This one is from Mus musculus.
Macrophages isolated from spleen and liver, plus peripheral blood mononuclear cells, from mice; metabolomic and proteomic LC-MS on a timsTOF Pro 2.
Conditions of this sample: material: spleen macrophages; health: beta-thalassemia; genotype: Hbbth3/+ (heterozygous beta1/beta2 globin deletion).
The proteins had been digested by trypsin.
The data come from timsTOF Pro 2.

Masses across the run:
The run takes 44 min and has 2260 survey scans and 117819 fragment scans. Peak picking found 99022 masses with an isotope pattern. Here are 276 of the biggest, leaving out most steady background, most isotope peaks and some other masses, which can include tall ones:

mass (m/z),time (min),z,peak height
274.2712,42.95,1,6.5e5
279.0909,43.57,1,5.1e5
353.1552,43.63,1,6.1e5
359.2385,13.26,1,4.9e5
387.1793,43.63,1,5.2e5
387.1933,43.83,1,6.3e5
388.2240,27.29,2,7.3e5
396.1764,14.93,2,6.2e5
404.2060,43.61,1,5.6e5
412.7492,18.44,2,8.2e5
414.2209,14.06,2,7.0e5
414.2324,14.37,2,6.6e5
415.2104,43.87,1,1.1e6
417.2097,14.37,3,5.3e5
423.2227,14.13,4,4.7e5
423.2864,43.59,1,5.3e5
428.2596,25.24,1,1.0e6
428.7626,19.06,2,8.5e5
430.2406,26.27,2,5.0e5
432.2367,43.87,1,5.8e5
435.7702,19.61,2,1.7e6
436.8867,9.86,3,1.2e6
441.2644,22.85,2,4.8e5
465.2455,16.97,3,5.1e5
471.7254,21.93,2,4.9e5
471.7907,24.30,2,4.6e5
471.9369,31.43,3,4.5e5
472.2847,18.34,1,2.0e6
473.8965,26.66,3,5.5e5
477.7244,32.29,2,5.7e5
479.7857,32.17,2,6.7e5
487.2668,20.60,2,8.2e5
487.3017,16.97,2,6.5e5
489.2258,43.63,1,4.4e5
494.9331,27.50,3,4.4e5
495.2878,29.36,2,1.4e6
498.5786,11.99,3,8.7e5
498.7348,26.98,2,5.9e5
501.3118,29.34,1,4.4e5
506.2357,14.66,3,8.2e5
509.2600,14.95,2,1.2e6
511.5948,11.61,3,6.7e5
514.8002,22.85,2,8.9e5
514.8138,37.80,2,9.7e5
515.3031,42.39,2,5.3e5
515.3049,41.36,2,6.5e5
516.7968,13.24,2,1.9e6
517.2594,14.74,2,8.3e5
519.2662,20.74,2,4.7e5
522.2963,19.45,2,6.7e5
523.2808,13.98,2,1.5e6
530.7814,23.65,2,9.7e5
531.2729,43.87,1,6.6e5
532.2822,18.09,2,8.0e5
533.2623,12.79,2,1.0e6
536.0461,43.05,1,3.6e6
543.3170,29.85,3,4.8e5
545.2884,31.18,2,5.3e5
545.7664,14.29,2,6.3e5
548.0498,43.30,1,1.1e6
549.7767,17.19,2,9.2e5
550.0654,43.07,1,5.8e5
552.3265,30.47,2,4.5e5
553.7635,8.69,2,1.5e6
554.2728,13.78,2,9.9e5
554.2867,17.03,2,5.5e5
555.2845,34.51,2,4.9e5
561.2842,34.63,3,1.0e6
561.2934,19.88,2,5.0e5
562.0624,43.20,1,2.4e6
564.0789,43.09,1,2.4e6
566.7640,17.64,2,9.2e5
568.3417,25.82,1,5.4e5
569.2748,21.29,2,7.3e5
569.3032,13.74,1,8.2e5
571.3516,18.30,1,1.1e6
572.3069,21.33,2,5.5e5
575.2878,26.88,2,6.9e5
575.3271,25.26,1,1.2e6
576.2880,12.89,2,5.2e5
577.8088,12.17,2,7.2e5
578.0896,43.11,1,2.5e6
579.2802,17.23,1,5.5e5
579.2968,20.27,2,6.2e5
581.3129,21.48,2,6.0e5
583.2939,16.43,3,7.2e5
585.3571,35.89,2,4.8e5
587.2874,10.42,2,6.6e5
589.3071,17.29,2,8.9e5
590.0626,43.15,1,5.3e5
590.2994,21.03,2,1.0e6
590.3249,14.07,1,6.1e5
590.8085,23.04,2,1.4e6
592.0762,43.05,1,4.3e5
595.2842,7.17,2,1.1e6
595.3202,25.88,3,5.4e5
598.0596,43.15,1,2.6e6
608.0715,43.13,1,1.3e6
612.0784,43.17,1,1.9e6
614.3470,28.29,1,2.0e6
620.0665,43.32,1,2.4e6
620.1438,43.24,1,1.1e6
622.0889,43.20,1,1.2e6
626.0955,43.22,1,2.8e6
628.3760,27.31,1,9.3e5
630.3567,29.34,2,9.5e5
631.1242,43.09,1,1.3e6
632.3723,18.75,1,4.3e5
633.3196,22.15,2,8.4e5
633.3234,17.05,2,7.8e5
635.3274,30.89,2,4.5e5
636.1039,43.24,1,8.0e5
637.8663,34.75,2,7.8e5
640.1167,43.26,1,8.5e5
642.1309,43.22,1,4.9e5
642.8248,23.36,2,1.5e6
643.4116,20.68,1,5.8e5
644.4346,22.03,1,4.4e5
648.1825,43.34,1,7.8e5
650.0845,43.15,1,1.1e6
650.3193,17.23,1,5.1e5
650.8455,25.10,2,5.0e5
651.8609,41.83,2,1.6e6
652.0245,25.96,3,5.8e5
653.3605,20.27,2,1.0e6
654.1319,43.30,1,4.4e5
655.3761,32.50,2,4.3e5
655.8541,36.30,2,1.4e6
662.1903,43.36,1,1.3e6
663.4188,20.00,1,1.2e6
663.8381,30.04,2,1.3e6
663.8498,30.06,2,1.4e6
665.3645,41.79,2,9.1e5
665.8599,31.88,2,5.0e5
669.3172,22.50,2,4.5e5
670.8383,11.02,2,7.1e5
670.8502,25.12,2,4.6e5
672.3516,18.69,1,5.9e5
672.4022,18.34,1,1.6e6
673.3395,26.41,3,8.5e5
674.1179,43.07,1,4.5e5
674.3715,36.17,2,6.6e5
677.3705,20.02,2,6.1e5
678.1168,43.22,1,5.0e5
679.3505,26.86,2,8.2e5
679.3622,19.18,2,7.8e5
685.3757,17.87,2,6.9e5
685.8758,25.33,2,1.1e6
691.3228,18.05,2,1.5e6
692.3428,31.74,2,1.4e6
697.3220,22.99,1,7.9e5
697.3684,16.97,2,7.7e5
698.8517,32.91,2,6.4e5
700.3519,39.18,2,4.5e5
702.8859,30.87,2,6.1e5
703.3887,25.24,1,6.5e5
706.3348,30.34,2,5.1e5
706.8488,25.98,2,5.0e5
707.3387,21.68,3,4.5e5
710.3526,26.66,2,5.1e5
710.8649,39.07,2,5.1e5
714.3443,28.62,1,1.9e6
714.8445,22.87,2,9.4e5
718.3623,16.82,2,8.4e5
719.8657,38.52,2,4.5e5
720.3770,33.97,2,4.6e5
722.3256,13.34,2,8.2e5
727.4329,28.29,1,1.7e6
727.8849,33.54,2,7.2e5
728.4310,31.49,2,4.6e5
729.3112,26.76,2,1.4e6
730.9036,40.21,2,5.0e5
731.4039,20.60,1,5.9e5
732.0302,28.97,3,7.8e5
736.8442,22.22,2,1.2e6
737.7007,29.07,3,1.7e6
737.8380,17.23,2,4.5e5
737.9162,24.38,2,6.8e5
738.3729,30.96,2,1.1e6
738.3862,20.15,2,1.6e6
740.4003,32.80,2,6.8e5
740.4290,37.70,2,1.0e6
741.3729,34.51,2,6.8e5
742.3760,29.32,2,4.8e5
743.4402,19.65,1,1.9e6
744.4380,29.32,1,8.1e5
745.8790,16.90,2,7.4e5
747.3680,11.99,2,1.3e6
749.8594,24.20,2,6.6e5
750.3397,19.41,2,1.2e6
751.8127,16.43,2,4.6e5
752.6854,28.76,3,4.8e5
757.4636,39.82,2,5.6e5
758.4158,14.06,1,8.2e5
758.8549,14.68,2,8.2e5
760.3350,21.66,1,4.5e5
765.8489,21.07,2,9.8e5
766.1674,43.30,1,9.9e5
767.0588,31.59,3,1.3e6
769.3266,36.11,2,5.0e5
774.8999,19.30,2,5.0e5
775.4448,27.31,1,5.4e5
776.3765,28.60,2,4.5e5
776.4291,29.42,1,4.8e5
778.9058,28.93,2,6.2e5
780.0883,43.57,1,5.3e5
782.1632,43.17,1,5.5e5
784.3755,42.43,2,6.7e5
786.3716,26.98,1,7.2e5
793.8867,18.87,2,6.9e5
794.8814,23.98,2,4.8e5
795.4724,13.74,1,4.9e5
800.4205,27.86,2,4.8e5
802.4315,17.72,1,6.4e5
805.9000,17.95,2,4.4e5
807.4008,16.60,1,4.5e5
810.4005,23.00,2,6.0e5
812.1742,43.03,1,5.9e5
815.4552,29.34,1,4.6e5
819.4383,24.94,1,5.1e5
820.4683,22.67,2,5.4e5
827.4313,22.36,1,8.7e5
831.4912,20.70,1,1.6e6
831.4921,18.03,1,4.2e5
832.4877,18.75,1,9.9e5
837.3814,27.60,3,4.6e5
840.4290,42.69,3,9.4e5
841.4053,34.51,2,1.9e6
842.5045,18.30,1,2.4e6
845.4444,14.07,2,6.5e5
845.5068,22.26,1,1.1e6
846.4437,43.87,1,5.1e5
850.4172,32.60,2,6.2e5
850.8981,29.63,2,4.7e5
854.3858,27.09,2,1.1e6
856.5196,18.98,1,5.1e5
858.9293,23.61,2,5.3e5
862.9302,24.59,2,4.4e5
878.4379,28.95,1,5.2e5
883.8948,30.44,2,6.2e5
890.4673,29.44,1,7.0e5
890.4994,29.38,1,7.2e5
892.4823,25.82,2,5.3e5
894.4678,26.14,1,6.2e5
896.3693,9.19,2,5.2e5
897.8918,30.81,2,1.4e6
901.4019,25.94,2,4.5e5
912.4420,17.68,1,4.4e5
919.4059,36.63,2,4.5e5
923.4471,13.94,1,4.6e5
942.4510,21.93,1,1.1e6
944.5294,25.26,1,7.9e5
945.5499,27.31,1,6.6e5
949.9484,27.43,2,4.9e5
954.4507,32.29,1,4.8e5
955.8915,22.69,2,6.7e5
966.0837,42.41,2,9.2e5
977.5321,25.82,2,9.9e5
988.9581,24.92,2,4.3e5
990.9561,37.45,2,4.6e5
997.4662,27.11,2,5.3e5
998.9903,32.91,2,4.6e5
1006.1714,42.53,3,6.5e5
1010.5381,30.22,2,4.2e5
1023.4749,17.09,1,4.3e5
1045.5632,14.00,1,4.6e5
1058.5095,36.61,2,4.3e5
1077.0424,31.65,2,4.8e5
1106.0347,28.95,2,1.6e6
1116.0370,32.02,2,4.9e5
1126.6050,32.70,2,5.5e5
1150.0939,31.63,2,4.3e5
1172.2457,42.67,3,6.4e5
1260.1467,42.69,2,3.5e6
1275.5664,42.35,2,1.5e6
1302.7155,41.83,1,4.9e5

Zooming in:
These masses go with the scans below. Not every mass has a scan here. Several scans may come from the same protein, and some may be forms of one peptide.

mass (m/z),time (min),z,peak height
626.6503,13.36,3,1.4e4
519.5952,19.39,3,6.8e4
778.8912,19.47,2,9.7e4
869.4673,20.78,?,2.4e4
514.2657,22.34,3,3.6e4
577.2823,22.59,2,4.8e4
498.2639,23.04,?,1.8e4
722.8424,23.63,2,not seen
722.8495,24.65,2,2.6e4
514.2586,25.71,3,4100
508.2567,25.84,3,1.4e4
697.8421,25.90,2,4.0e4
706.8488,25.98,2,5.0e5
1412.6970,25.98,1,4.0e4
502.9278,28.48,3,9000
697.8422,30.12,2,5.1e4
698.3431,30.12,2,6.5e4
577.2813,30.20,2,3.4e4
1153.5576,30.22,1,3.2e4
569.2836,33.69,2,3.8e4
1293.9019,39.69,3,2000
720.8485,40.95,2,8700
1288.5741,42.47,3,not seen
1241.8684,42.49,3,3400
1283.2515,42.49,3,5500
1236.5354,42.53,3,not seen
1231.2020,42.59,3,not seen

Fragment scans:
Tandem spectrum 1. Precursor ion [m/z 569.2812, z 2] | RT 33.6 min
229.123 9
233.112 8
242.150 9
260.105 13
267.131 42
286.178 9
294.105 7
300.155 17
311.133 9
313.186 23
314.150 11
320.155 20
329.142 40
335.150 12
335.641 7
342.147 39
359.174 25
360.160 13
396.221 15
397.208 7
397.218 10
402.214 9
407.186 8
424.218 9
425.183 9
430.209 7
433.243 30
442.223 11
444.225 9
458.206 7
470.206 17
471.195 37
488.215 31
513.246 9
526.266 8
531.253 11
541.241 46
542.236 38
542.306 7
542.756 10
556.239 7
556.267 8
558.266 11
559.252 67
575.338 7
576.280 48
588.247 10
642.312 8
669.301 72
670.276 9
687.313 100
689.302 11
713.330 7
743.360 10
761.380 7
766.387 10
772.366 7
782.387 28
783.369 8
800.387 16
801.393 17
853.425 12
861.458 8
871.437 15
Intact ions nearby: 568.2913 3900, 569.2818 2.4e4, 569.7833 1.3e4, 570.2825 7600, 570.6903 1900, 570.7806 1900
Peptide: QMVEAQLATF (99%)
Source protein: Protein S100-A9 (S100a9, P31725)
Identified fragments: 687.31 [b6], 669.30 [b6-H2O], 559.25 [b5], 541.24 [b5-H2O], 267.13 [y2], 329.14 [int. EAQ], 342.15 [b3-NH3], 542.24 [b5-NH3], 471.20 [b4-NH3], 488.22 [b4], 433.24 [y4-H2O], 782.39 [b7-H2O], 359.17 [b3], 313.19 [int. AQL], 320.16 [y3-H2O], 300.16 [int. VEA], 470.21 [b4-H2O], 800.39 [b7], 871.44 [b8], 260.11 [b2], 853.43 [b8-H2O], 531.25 [a5], 670.28 [b6-NH3], 311.13 [int. EAQ-H2O], 242.15 [int. QL], 783.37 [b7-NH3], 761.38 [y7-H2O]

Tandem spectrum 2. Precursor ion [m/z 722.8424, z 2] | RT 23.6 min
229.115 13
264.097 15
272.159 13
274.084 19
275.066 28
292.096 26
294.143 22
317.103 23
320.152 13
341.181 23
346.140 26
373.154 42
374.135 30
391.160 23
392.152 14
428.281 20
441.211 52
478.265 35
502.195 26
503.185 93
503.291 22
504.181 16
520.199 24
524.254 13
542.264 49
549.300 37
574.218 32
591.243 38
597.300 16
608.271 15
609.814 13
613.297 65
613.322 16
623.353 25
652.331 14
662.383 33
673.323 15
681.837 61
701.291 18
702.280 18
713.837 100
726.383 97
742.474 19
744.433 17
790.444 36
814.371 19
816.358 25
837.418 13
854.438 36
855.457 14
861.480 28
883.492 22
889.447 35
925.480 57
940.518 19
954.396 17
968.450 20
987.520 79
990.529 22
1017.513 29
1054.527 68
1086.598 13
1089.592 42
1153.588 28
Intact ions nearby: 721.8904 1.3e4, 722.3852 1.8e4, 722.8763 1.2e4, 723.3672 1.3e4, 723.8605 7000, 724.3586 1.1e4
Peptide: QM(+31.99)VEAQLATFM(+15.99)K (90%)
Source protein: Protein S100-A9 (S100a9, P31725)
Identified fragments: 713.84 [precursor-H2O²⁺], 726.38 [y6], 503.19 [b4-NH3], 1054.53 [y9], 613.30 [y5], 925.48 [y8], 441.21 [y3], 542.26 [y4], 373.15 [b3-H2O], 1089.59 [y10-CH4SO], 591.24 [b5], 549.30 [y5-CH4SO], 790.44 [y7-CH4SO], 854.44 [y7], 478.27 [y4-CH4SO], 662.38 [y6-CH4SO], 574.22 [b5-NH3], 374.14 [b3-NH3], 1153.59 [y10], 861.48 [y8-CH4SO], 275.07 [b2-NH3], 502.20 [b4-H2O], 292.10 [b2], 520.20 [b4], 391.16 [b3], 990.53 [y9-CH4SO], 294.14 [y2], 274.08 [b2-H2O], 814.37 [b7-H2O], 701.29 [b6-H2O], 702.28 [b6-NH3], 264.10 [a2], 837.42 [y7-NH3], 524.25 [y4-H2O]

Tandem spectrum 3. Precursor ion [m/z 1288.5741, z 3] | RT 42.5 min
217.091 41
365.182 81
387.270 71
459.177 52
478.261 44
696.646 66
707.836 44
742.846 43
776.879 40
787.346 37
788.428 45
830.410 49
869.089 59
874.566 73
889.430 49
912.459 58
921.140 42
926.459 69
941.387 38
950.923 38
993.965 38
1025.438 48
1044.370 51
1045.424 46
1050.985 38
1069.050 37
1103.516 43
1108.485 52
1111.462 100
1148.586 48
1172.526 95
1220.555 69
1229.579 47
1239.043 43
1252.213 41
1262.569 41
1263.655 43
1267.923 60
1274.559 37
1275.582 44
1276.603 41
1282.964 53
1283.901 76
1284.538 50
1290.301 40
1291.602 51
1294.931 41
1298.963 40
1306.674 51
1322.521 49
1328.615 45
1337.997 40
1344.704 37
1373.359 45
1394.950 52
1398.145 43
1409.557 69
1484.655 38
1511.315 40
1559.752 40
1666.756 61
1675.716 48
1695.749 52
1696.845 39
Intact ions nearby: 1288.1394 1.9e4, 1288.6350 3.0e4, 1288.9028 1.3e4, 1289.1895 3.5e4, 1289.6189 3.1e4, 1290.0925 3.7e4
Peptide: RNEALINDIMEDLDTNQDNQLSFEEC(+57.02)M(+15.99)MLM(+15.99)AK (35%); alternatively RNEALINDIMEDLDTNQDNQLSFEEC(+57.02)MM(+15.99)LM(+15.99)AK (25%)
Source protein: Protein S100-A9 (S100a9, P31725), if the peptide is right
Identified fragments for the first candidate: 1111.46 [y18²⁺], 365.18 [y3], 926.46 [b8], 1045.42 [y8], 478.26 [y4], 707.84 [b12²⁺], 1050.99 [b18²⁺]

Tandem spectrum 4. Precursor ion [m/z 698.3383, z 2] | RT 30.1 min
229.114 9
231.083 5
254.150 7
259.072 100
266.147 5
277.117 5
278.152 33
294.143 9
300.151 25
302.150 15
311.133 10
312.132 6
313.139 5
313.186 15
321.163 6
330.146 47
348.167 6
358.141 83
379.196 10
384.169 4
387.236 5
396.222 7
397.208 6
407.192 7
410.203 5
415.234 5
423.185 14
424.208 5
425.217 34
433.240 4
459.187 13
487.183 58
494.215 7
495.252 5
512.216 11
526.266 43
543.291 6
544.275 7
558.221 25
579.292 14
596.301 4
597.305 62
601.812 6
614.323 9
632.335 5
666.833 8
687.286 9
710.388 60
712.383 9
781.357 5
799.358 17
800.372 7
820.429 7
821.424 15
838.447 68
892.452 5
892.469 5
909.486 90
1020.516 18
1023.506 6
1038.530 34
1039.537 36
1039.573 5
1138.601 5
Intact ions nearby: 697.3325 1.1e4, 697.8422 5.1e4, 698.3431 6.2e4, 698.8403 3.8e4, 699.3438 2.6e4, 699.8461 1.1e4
Peptide: (-17.03)-QM(+15.99)VEAQLATFMK (99%)
Source protein: Protein S100-A9 (S100a9, P31725)
Identified fragments: 259.07 [b2], 909.49 [y8], 358.14 [b3], 838.45 [y7], 597.31 [y5], 710.39 [y6], 487.18 [b4], 330.15 [a3], 526.27 [y4], 1039.54 [y9 M+1], 425.22 [y3], 1038.53 [y9], 278.15 [y2], 558.22 [b5], 1020.52 [y9-H2O], 799.36 [b7], 313.19 [int. AQL], 821.42 [y7-NH3], 579.29 [y5-H2O], 423.19 [b4-CH4SO], 459.19 [a4], 294.14 [b3-CH4SO], 820.43 [y7-H2O], 231.08 [a2], 892.45 [y8-NH3], 781.36 [b7-H2O], 433.24 [int. LATF]

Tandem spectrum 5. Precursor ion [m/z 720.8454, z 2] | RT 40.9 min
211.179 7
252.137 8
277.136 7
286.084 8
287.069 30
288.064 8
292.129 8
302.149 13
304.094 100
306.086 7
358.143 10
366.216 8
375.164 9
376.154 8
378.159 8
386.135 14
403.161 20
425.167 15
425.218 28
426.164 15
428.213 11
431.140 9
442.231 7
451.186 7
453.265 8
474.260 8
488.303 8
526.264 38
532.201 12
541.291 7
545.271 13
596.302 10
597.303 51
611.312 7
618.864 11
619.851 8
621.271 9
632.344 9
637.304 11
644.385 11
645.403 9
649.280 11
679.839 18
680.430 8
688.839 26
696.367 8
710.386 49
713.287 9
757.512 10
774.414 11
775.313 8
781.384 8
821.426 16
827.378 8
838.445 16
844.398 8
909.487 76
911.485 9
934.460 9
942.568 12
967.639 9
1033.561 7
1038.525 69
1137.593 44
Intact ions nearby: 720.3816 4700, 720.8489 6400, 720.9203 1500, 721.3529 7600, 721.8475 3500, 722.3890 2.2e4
Against scan 4, the neutral mass is about 45.01 Da heavier. Recurring here: that scan's y3, y4, y5, y6, y7, y8 and y9. Shifted by that mass: that scan's b2 to 304.09, b3 to 403.16, b4 to 532.20.
Peptide: (+27.99)-QM(+15.99)VEAQLATFMK (90%)
Source protein: Protein S100-A9 (S100a9, P31725)
Identified fragments: 304.09 [b2], 909.49 [y8], 1038.53 [y9], 597.30 [y5], 710.39 [y6], 1137.59 [y10], 526.26 [y4], 287.07 [b2-NH3], 425.22 [y3], 688.84 [precursor-CH4SO²⁺], 403.16 [b3], 821.43 [y7-NH3], 838.45 [y7], 386.14 [b3-NH3], 532.20 [b4], 428.21 [int. VEAQ], 358.14 [int. M(+15.99)VE-H2O], 375.16 [a3], 713.29 [b6-H2O], 286.08 [b2-H2O], 376.15 [int. M(+15.99)VE]

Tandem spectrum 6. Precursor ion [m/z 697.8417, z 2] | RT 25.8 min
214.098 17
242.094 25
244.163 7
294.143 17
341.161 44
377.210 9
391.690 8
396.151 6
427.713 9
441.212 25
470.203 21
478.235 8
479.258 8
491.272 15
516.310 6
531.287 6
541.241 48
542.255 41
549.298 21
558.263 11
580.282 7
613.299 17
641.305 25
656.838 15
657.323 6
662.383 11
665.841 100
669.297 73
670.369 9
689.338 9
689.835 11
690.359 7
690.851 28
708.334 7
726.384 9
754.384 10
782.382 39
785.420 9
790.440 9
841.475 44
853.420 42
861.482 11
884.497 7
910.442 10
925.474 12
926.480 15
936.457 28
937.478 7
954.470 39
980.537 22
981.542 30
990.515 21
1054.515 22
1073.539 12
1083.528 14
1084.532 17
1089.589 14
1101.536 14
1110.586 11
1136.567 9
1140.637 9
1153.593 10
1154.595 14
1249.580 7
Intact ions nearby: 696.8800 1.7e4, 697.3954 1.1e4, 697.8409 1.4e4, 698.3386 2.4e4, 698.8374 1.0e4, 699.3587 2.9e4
Peptide: no reliable match

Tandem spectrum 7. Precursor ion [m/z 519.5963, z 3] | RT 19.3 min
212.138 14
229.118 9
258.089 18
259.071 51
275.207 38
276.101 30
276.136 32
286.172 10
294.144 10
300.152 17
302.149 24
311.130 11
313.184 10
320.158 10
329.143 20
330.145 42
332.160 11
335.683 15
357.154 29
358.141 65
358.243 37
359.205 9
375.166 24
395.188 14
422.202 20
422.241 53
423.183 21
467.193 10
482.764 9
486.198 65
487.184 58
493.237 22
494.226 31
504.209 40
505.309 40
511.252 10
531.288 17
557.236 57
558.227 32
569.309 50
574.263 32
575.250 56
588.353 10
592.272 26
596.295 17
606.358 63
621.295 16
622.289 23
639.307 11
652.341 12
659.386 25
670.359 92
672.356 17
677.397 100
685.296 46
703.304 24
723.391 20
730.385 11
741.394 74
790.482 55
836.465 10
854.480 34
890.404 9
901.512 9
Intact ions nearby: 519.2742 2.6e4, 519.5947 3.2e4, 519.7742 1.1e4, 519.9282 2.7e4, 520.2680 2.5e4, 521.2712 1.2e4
Peptide: QM(+15.99)VEAQLATFM(+15.99)KK (99%)
Source protein: Protein S100-A9 (S100a9, P31725)
Identified fragments: 677.40 [y6-CH4SO], 670.36 [y5], 741.39 [y6], 486.20 [b4-H2O], 358.14 [b3-NH3], 606.36 [y5-CH4SO], 487.18 [b4-NH3], 557.24 [b5-H2O], 575.25 [b5], 790.48 [y7-CH4SO], 422.24 [y3], 259.07 [b2-NH3], 569.31 [y4], 685.30 [b6-H2O], 505.31 [y4-CH4SO], 504.21 [b4], 275.21 [y2], 358.24 [y3-CH4SO], 854.48 [y7], 276.14 [int. M(+15.99)K], 558.23 [b5-NH3], 276.10 [b2], 357.15 [b3-H2O], 375.17 [b3], 302.15 [int. ATF-H2O], 703.30 [b6], 329.14 [int. EAQ], 723.39 [y6-H2O], 258.09 [b2-H2O], 300.15 [int. VEA], 335.68 [y5²⁺], 652.34 [y5-H2O], 639.31 [b6-CH4SO], 467.19 [int. ATFM(+15.99)], 511.25 [b5-CH4SO], 836.47 [y7-H2O], 320.16 [int. ATF], 313.18 [int. AQL], 482.76 [y8-H2O²⁺], 229.12 [int. VE]

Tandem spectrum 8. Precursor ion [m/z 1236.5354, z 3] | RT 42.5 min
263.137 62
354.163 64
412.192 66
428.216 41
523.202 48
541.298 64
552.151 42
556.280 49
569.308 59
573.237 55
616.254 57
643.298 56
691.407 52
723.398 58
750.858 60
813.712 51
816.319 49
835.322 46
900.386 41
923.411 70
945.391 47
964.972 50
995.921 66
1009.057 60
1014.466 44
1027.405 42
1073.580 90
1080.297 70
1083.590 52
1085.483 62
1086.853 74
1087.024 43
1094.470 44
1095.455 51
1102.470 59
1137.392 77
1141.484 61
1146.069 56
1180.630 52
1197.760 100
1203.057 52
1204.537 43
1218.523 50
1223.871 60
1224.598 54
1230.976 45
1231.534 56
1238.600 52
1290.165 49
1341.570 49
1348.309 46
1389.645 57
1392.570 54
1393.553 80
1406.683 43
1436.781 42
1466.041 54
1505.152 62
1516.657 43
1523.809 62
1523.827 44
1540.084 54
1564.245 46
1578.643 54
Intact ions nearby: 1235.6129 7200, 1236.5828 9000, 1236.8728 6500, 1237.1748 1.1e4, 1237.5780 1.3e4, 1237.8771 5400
Peptide: NEALINDIM(+15.99)EDLDTNQDNQLSFEEC(+57.02)MM(+15.99)LMAK (25%); alternatively NEALINDIM(+15.99)EDLDTNQDNQLSFEEC(+57.02)MMLM(+15.99)AK (20%); alternatively NEALINDIM(+15.99)EDLDTNQDNQLSFEEC(+57.02)M(+15.99)MLMAK (15%)
Source protein: Protein S100-A9 (S100a9, P31725), if the peptide is right
Identified fragments for the first candidate: 995.92 [y16²⁺], 541.30 [b5], 1392.57 [y11], 1094.47 [y18-H2O²⁺], 428.22 [b4], 900.39 [y7]

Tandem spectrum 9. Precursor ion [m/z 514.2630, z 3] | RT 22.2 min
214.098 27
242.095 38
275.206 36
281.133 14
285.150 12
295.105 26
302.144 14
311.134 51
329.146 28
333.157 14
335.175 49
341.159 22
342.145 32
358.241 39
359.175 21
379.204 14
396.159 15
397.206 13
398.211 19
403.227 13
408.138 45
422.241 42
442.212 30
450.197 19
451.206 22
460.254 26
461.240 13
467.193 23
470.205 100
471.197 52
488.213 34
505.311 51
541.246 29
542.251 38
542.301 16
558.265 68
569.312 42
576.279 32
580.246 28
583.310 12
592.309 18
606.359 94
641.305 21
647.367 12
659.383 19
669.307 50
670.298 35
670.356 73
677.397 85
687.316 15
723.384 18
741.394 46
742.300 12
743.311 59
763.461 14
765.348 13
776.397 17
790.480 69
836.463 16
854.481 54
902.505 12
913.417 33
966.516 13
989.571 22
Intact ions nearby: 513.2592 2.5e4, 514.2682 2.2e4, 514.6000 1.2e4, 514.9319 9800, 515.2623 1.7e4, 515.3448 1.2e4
Compared with scan 7, this peptide measures about 16.00 Da lighter. Recurring here: scan 7's y2, y3, y4, y5, y6 and y7. Moved by the same mass: scan 7's b3 to 359.18, b4 to 488.21, b6 to 687.32.
Peptide: QMVEAQLATFM(+15.99)KK (99%)
Source protein: Protein S100-A9 (S100a9, P31725)
Identified fragments: 470.21 [b4-H2O], 606.36 [y5-CH4SO], 677.40 [y6-CH4SO], 670.36 [y5], 790.48 [y7-CH4SO], 854.48 [y7], 471.20 [b4-NH3], 505.31 [y4-CH4SO], 311.13 [int. EAQ-H2O], 669.31 [b6-H2O], 741.39 [y6], 422.24 [y3], 569.31 [y4], 358.24 [y3-CH4SO], 242.10 [b2-H2O], 275.21 [y2], 670.30 [b6-NH3], 488.21 [b4], 342.15 [b3-NH3], 541.25 [b5-H2O], 329.15 [int. EAQ], 467.19 [int. ATFM(+15.99)], 989.57 [y9-CH4SO], 341.16 [b3-H2O], 359.18 [b3], 723.38 [y6-H2O], 836.46 [y7-H2O], 396.16 [int. TFM(+15.99)], 687.32 [b6], 583.31 [y10-NH3²⁺]

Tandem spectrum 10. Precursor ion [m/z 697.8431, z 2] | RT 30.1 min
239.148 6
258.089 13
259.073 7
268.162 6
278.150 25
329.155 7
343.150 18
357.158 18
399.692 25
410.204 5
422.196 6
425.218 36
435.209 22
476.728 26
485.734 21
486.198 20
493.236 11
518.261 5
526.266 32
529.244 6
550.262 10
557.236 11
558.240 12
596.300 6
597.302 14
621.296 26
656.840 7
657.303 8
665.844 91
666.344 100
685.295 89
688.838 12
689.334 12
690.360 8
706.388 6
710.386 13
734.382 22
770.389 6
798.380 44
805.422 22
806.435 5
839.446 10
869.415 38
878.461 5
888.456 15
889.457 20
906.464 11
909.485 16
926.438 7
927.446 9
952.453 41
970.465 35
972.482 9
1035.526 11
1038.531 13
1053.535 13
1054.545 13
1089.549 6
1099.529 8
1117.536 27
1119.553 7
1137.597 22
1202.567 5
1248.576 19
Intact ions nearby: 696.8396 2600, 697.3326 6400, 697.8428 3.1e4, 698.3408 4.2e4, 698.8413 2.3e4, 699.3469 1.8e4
Peptide: no confident match

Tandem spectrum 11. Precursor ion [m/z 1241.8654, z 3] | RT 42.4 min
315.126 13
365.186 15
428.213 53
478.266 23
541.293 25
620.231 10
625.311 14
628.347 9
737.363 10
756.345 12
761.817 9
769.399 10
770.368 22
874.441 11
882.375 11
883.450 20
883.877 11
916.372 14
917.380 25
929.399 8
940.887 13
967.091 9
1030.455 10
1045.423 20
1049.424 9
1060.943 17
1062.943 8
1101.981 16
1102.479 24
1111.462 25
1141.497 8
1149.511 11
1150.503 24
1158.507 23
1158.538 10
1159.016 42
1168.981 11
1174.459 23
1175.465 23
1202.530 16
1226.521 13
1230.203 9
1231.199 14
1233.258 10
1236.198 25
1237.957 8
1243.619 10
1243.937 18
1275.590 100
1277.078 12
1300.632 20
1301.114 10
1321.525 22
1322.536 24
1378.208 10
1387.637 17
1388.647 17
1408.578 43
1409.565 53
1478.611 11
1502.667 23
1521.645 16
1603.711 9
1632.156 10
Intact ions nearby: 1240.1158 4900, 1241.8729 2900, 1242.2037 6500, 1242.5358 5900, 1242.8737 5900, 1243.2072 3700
Peptide: NEALINDIM(+15.99)EDLDTNQDNQLSFEEC(+57.02)MMLM(+31.99)AK (45%); alternatively NEALINDIM(+15.99)EDLDTNQDNQLSFEEC(+57.02)MM(+31.99)LMAK (40%)
Source protein: Protein S100-A9 (S100a9, P31725)
Identified fragments for the first candidate: 428.21 [b4], 1111.46 [y18²⁺], 1236.20 [precursor-NH3³⁺], 541.29 [b5], 1322.54 [y10 M+1], 1502.67 [b13], 1175.47 [y9 M+1], 1174.46 [y9], 770.37 [b7], 1321.53 [y10], 883.45 [b8], 1045.42 [y8], 1060.94 [y17²⁺], 1388.65 [b12 M+1], 1387.64 [b12], 1521.65 [y12], 625.31 [y5], 916.37 [y7], 315.13 [b3], 756.35 [y6], 882.38 [y14²⁺], 1168.98 [y19²⁺], 1603.71 [b14]

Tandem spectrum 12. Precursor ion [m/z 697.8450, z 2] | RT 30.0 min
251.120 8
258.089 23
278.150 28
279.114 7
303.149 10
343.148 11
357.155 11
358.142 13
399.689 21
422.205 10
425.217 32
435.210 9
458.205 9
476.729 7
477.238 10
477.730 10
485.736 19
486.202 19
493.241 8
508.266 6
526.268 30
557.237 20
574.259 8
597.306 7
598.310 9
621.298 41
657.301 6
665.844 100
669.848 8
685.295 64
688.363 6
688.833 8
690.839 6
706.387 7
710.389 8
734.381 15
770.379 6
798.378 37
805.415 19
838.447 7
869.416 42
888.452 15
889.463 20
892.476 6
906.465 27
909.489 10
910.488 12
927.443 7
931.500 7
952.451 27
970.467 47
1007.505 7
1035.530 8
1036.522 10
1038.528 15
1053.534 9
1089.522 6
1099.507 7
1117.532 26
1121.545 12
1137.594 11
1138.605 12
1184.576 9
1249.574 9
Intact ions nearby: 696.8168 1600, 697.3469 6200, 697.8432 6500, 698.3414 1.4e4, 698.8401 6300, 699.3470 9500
Peptide: no confident match

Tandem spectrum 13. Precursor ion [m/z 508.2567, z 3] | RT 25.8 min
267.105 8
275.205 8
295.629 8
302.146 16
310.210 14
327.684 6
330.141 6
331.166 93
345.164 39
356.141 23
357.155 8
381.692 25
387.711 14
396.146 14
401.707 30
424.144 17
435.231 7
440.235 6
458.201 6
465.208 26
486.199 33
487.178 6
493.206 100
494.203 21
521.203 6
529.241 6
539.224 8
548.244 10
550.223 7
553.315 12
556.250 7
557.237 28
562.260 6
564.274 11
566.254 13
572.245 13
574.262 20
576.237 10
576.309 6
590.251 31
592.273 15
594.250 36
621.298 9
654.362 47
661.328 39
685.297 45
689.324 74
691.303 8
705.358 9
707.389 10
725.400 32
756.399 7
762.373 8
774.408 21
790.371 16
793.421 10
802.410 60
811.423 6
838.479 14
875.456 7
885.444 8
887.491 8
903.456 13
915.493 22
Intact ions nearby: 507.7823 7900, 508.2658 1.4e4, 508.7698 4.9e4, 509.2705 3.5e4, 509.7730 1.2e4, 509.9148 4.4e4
Peptide: QM(+15.99)VE(-18.01)AQLATFMKK (80%)
Source protein: Protein S100-A9 (S100a9, P31725), if the peptide is right
Identified fragments: 654.36 [y5], 685.30 [b6], 486.20 [b4], 725.40 [y6], 557.24 [b5], 838.48 [y7], 553.32 [y4], 707.39 [y6-H2O], 621.30 [b6-CH4SO], 539.22 [b5-H2O], 357.16 [b3-H2O], 275.21 [y2], 529.24 [a5], 327.68 [y5²⁺]

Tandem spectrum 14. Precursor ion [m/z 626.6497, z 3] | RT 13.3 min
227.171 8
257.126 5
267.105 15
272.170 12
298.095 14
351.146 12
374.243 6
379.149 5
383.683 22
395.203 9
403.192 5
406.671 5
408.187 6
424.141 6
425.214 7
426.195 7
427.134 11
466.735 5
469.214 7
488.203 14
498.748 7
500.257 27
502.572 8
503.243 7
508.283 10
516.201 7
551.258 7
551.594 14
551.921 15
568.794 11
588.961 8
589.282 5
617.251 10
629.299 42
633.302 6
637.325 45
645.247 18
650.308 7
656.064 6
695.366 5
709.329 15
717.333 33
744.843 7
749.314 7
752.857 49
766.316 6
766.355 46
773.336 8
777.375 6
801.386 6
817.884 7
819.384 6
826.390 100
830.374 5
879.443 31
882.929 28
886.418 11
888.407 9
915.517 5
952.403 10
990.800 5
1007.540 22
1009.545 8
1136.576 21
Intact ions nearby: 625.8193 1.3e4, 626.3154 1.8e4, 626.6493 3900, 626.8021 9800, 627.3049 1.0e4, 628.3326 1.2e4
Peptide: LIFAC(+57.02)HEKLHENNPR (99%)
Source protein: Protein S100-A9 (S100a9, P31725)
Identified fragments: 826.39 [y13²⁺], 752.86 [y12²⁺], 766.36 [y6], 637.33 [y10²⁺], 629.30 [y5], 717.33 [y11²⁺], 879.44 [y7], 882.93 [y14²⁺], 500.26 [y4], 383.68 [y6²⁺], 1007.54 [y8], 1136.58 [y9], 298.10 [int. C(+57.02)H], 272.17 [y2], 568.79 [y9²⁺], 395.20 [int. HEK], 588.96 [y14³⁺], 516.20 [int. FAC(+57.02)H], 817.88 [y13-NH3²⁺], 374.24 [b3]

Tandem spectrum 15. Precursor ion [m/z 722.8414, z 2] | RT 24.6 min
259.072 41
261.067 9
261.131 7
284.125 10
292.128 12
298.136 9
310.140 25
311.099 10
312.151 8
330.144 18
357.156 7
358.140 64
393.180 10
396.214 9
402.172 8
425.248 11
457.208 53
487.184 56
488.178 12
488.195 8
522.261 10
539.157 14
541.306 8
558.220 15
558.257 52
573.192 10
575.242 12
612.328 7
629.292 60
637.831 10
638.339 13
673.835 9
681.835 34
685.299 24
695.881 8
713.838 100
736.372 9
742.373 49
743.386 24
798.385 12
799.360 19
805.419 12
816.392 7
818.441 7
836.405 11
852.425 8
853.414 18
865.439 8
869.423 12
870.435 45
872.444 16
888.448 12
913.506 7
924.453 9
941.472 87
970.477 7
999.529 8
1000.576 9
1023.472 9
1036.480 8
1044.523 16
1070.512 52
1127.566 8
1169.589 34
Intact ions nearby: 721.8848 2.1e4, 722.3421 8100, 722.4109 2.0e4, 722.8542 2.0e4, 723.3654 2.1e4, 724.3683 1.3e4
Compared with scan 7, the neutral mass is about 112.10 Da lighter. The peaks in common include scan 7's b5. Shifted by that mass: scan 7's y3 to 310.14 (y2 here), y4 to 457.21 (y3 here), y5 to 558.26 (y4 here), y6 to 629.29 (y5 here), y7 to 742.37 (y6 here).
Peptide: QM(+15.99)VEAQLATFM(+31.99)K (90%)
Source protein: Protein S100-A9 (S100a9, P31725)
Identified fragments: 713.84 [precursor-H2O²⁺], 941.47 [y8], 358.14 [b3-NH3], 629.29 [y5], 487.18 [b4-NH3], 457.21 [y3], 558.26 [y4], 1070.51 [y9], 742.37 [y6], 870.44 [y7], 259.07 [b2-NH3], 1169.59 [y10], 310.14 [y2], 685.30 [b6-H2O], 799.36 [b7-NH3], 853.41 [y7-NH3], 558.22 [b5-NH3], 869.42 [b8-H2O], 575.24 [b5], 292.13 [y2-H2O], 798.39 [b7-H2O], 924.45 [y8-NH3], 852.43 [y7-H2O], 816.39 [b7], 357.16 [b3-H2O]

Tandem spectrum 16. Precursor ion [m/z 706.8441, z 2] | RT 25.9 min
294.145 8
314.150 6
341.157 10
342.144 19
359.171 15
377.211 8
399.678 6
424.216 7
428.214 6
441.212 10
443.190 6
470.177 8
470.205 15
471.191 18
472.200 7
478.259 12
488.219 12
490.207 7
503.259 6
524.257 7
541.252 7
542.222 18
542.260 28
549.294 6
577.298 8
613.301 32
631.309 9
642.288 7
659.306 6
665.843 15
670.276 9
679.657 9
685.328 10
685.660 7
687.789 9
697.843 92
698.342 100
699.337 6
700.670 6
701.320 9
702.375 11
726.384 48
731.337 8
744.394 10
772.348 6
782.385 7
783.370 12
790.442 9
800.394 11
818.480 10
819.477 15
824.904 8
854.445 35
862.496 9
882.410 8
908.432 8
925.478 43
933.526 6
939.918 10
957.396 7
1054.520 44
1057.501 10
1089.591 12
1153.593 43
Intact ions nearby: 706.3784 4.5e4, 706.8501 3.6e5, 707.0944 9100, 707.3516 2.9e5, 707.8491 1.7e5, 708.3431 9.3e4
Compared with scan 2, this peptide measures about 32.00 Da lighter. Recurring here: that scan's y3, y4, y5, y6, y7, y8, y9 and y10. Moved by the same mass: that scan's b3 to 359.17.
Peptide: QMVEAQLATFM(+15.99)K (99%)
Source protein: Protein S100-A9 (S100a9, P31725)
Identified fragments: 698.34 [precursor-NH3²⁺], 697.84 [precursor-H2O²⁺], 726.38 [y6], 1054.52 [y9], 1153.59 [y10], 925.48 [y8], 854.45 [y7], 613.30 [y5], 542.26 [y4], 342.14 [b3-NH3], 542.22 [b5-NH3], 471.19 [b4-NH3], 470.21 [b4-H2O], 359.17 [b3], 783.37 [b7-NH3], 1089.59 [y10-CH4SO], 488.22 [b4], 800.39 [b7], 441.21 [y3], 670.28 [b6-NH3], 790.44 [y7-CH4SO], 294.15 [y2], 577.30 [y10²⁺], 782.39 [b7-H2O], 541.25 [b5-H2O], 524.26 [y4-H2O], 428.21 [int. VEAQ]

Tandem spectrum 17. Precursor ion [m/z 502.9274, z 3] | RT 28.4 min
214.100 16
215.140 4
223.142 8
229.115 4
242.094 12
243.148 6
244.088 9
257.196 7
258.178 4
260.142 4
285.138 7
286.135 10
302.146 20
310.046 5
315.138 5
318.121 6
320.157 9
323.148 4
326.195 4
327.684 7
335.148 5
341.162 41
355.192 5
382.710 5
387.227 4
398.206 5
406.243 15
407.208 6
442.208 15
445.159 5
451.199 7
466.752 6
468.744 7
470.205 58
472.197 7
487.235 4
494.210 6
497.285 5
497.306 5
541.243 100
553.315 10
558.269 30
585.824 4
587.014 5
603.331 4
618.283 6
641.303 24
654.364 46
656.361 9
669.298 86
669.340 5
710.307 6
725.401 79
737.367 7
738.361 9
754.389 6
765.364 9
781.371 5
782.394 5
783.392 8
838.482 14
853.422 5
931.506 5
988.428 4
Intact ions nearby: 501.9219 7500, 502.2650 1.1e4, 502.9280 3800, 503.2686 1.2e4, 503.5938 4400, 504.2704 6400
Peptide: QMVE(-18.01)AQLATFMKK (55%)
Source protein: Protein S100-A9 (S100a9, P31725), if the peptide is right
Identified fragments: 541.24 [b5], 669.30 [b6], 725.40 [y6], 470.21 [b4], 654.36 [y5], 341.16 [b3-H2O], 641.30 [a6], 406.24 [y3], 442.21 [a4], 838.48 [y7], 242.09 [b2-H2O], 553.32 [y4], 765.36 [b7-NH3], 320.16 [int. ATF], 451.20 [int. ATFM], 257.20 [y2-H2O], 327.68 [y5²⁺], 754.39 [a7], 407.21 [int. FMK], 782.39 [b7], 853.42 [b8], 258.18 [y2-NH3], 260.14 [int. MK]

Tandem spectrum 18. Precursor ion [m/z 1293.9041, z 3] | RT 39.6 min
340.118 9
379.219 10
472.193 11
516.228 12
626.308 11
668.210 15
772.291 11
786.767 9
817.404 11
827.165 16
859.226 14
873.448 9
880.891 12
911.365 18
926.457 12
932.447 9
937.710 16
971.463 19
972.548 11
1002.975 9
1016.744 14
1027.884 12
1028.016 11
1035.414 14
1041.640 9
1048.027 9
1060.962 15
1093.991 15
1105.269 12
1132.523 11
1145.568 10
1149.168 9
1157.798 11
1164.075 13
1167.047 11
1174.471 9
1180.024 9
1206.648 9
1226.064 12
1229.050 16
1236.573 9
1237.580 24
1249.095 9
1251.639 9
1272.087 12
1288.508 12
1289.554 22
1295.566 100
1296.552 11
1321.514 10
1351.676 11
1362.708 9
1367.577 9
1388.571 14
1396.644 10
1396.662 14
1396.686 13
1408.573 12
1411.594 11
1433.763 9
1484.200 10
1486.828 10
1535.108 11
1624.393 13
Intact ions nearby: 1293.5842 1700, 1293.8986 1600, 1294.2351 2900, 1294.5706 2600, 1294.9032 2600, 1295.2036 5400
Peptide: RNEALINDIM(+15.99)EDLDTNQDNQLSFEEC(+57.02)MMLM(+31.99)AK (10%); alternatively RNEALINDIM(+15.99)EDLDTNQDNQLSFEEC(+57.02)MM(+31.99)LMAK (10%); alternatively RNEALINDIM(+15.99)EDLDTNQDNQLSFEEC(+57.02)M(+31.99)MLMAK (10%)
Source protein: Protein S100-A9 (S100a9, P31725), if the peptide is right
Identified fragments for the first candidate: 1060.96 [y17²⁺], 926.46 [b8], 1408.57 [y11], 1535.11 [y25²⁺], 1321.51 [y10], 1174.47 [y9], 1180.02 [b20²⁺], 1236.57 [b21²⁺], 1251.64 [b11-CH4SO]

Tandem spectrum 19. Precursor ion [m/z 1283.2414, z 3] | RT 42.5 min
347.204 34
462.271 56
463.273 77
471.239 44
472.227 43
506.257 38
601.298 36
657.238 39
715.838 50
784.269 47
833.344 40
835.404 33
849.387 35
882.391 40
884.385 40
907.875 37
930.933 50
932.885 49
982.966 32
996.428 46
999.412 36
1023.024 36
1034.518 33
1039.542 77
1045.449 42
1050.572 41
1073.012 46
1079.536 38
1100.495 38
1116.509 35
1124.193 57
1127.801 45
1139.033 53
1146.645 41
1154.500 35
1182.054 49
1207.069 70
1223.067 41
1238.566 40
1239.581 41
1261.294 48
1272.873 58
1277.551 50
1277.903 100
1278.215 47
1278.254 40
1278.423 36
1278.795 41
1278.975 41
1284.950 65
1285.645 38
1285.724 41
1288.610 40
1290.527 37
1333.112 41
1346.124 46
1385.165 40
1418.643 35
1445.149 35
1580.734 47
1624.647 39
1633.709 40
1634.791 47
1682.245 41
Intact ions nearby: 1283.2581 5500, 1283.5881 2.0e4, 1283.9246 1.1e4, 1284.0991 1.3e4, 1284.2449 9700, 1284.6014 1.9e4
Peptide: RNEALINDIM(+15.99)EDLDTNQDNQLSFEEC(+57.02)MMLMAK (60%)
Source protein: Protein S100-A9 (S100a9, P31725), if the peptide is right
Identified fragments: 1039.54 [b9], 462.27 [y4], 1277.55 [precursor-NH3³⁺], 715.84 [b12²⁺], 471.24 [b4], 884.39 [y7]

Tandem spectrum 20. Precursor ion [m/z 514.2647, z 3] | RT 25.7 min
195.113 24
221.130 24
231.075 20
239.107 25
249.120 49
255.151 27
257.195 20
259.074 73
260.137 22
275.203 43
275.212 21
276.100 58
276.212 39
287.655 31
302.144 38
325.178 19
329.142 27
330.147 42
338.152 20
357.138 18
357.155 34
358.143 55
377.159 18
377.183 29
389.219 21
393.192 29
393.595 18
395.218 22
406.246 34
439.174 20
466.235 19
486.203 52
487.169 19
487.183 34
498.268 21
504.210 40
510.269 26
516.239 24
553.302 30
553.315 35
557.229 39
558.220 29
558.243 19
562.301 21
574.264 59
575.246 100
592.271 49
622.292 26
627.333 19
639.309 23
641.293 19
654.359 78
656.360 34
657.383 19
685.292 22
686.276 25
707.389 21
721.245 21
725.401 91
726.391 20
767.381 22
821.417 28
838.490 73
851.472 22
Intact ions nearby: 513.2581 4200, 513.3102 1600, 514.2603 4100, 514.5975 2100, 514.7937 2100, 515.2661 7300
Relative to scan 7, the neutral mass is about 15.99 Da lighter. The peaks in common include scan 7's b2, b4, b5 and y2. Shifted by that mass: that scan's y3 to 406.25, y4 to 553.32, y5 to 654.36, y6 to 725.40, y7 to 838.49.
Peptide: QM(+15.99)VEAQLATFMKK (99%)
Source protein: Protein S100-A9 (S100a9, P31725)
Identified fragments: 575.25 [b5], 725.40 [y6], 654.36 [y5], 838.49 [y7], 259.07 [b2-NH3], 276.10 [b2], 358.14 [b3-NH3], 486.20 [b4-H2O], 504.21 [b4], 557.23 [b5-H2O], 553.32 [y4], 487.18 [b4-NH3], 406.25 [y3], 357.16 [b3-H2O], 558.22 [b5-NH3], 329.14 [int. EAQ], 686.28 [b6-NH3], 195.11 [y3-NH3²⁺], 639.31 [b6-CH4SO], 685.29 [b6-H2O], 707.39 [y6-H2O], 275.21 [y2], 389.22 [y3-NH3], 257.20 [y2-H2O]

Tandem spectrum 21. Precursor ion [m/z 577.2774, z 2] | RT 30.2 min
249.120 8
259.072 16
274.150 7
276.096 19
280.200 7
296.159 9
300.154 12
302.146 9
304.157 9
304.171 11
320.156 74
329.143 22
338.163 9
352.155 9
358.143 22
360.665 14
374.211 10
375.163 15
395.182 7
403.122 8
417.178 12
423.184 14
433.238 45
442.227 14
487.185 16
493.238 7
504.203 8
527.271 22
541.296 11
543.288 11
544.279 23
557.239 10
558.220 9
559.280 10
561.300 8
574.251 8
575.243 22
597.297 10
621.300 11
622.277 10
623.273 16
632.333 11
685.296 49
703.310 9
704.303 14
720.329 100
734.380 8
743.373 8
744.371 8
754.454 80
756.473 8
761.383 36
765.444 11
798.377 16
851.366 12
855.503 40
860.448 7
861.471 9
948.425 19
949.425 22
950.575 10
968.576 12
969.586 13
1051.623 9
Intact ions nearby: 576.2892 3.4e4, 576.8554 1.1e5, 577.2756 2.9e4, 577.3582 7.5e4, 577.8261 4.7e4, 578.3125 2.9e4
Compared with scan 1, this peptide measures about 15.99 Da heavier. Shifted by that mass: that scan's b2 to 276.10, b3 to 375.16, b4 to 504.20, b5 to 575.24.
Peptide: QM(+15.99)VEAQLATF (99%)
Source protein: Protein S100-A9 (S100a9, P31725)
Identified fragments: 320.16 [y3-H2O], 433.24 [y4-H2O], 329.14 [int. EAQ], 575.24 [b5], 276.10 [b2], 798.38 [b7-H2O], 259.07 [b2-NH3], 375.16 [b3], 632.33 [y6-H2O], 338.16 [y3], 558.22 [b5-NH3], 504.20 [b4], 561.30 [y5-H2O], 249.12 [y2-H2O], 860.45 [y8-H2O]

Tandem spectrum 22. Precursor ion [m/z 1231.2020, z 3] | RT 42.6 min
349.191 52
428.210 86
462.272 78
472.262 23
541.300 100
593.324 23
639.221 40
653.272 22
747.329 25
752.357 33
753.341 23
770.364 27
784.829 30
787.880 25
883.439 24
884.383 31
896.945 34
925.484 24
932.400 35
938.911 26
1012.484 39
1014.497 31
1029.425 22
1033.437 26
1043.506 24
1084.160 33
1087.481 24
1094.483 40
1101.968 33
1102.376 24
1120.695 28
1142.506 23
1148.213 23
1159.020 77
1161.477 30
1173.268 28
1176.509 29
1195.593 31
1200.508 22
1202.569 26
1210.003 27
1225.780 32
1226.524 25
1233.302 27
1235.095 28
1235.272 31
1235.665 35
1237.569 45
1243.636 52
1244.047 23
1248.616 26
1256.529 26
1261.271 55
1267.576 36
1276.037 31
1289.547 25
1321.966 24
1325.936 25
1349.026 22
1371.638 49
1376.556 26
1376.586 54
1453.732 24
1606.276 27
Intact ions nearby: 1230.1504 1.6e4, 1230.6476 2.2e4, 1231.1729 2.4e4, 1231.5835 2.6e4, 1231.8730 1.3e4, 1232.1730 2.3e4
Peptide: NEALINDIM(+15.99)EDLDTNQDNQLSFEEC(+57.02)MMLMAK (90%)
Source protein: Protein S100-A9 (S100a9, P31725)
Identified fragments: 541.30 [b5], 428.21 [b4], 462.27 [y4], 1376.59 [y11], 349.19 [y3], 1012.48 [b9-H2O], 752.36 [b7-H2O], 884.38 [y7], 770.36 [b7], 1256.53 [b11-H2O], 1289.55 [y10], 883.44 [b8], 593.32 [y5], 753.34 [b7-NH3], 1142.51 [b10-NH3], 1200.51 [y20-H2O²⁺]

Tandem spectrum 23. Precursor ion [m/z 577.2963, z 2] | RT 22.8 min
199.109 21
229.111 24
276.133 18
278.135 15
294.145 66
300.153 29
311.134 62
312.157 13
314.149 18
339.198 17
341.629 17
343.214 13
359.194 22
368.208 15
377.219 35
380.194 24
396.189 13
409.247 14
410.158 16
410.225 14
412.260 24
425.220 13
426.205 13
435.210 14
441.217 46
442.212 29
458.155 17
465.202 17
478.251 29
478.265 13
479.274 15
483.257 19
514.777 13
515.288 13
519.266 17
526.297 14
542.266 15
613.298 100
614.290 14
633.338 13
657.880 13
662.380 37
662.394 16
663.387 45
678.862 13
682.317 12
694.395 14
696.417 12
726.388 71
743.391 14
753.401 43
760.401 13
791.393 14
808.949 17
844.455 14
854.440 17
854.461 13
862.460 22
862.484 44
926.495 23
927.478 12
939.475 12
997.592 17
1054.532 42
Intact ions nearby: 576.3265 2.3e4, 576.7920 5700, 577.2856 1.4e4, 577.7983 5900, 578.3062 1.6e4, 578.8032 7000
Against scan 16, this peptide measures about 259.10 Da lighter. Recurring here: that scan's y2, y3, y4, y5, y6, y7 and y9.
Peptide: VEAQLATFM(+15.99)K (99%)
Source protein: Protein S100-A9 (S100a9, P31725)
Identified fragments: 613.30 [y5], 726.39 [y6], 294.15 [y2], 441.22 [y3], 1054.53 [y9], 377.22 [y3-CH4SO], 300.15 [b3], 854.44 [y7], 542.27 [y4], 478.27 [y4-CH4SO]

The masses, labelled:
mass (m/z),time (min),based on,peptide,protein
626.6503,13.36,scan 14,LIFAC(+57.02)HEKLHENNPR,S100a9
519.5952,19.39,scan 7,QM(+15.99)VEAQLATFM(+15.99)KK,S100a9
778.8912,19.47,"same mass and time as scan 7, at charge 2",QM(+15.99)VEAQLATFM(+15.99)KK,S100a9
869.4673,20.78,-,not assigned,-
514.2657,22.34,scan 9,QMVEAQLATFM(+15.99)KK,S100a9
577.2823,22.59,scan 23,VEAQLATFM(+15.99)K,S100a9
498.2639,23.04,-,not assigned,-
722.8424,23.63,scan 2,QM(+31.99)VEAQLATFM(+15.99)K,S100a9
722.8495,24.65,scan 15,QM(+15.99)VEAQLATFM(+31.99)K,S100a9
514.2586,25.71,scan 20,QM(+15.99)VEAQLATFMKK,S100a9
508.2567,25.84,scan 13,QM(+15.99)VE(-18.01)AQLATFMKK (uncertain),"S100a9, if the peptide is right"
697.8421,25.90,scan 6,not assigned,-
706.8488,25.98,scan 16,QMVEAQLATFM(+15.99)K,S100a9
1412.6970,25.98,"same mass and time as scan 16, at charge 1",QMVEAQLATFM(+15.99)K,S100a9
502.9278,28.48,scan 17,QMVE(-18.01)AQLATFMKK (uncertain),"S100a9, if the peptide is right"
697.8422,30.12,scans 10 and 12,not assigned,-
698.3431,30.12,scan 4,(-17.03)-QM(+15.99)VEAQLATFMK,S100a9
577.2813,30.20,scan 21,QM(+15.99)VEAQLATF,S100a9
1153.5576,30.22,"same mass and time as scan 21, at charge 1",QM(+15.99)VEAQLATF,S100a9
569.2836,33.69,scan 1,QMVEAQLATF,S100a9
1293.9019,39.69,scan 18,RNEALINDIM(+15.99)EDLDTNQDNQLSFEEC(+57.02)MMLM(+31.99)AK (only a guess),"S100a9, if the peptide is right"
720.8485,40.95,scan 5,(+27.99)-QM(+15.99)VEAQLATFMK,S100a9
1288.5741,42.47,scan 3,RNEALINDIMEDLDTNQDNQLSFEEC(+57.02)M(+15.99)MLM(+15.99)AK (only a guess),"S100a9, if the peptide is right"
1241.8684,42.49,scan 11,NEALINDIM(+15.99)EDLDTNQDNQLSFEEC(+57.02)MMLM(+31.99)AK (site uncertain),S100a9
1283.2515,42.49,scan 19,RNEALINDIM(+15.99)EDLDTNQDNQLSFEEC(+57.02)MMLMAK (uncertain),"S100a9, if the peptide is right"
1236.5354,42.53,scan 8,NEALINDIM(+15.99)EDLDTNQDNQLSFEEC(+57.02)MM(+15.99)LMAK (only a guess),"S100a9, if the peptide is right"
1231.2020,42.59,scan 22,NEALINDIM(+15.99)EDLDTNQDNQLSFEEC(+57.02)MMLMAK,S100a9

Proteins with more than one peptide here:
- Scans 1, 2, 4, 5, 7, 9, 11, 14, 15, 16, 20, 21, 22 and 23: 6 peptides of Protein S100-A9 (S100a9, P31725). These scans cover residues 40-52 and 56-101 of its 113 residues. Scans 3, 8, 13, 17, 18 and 19 may belong here too.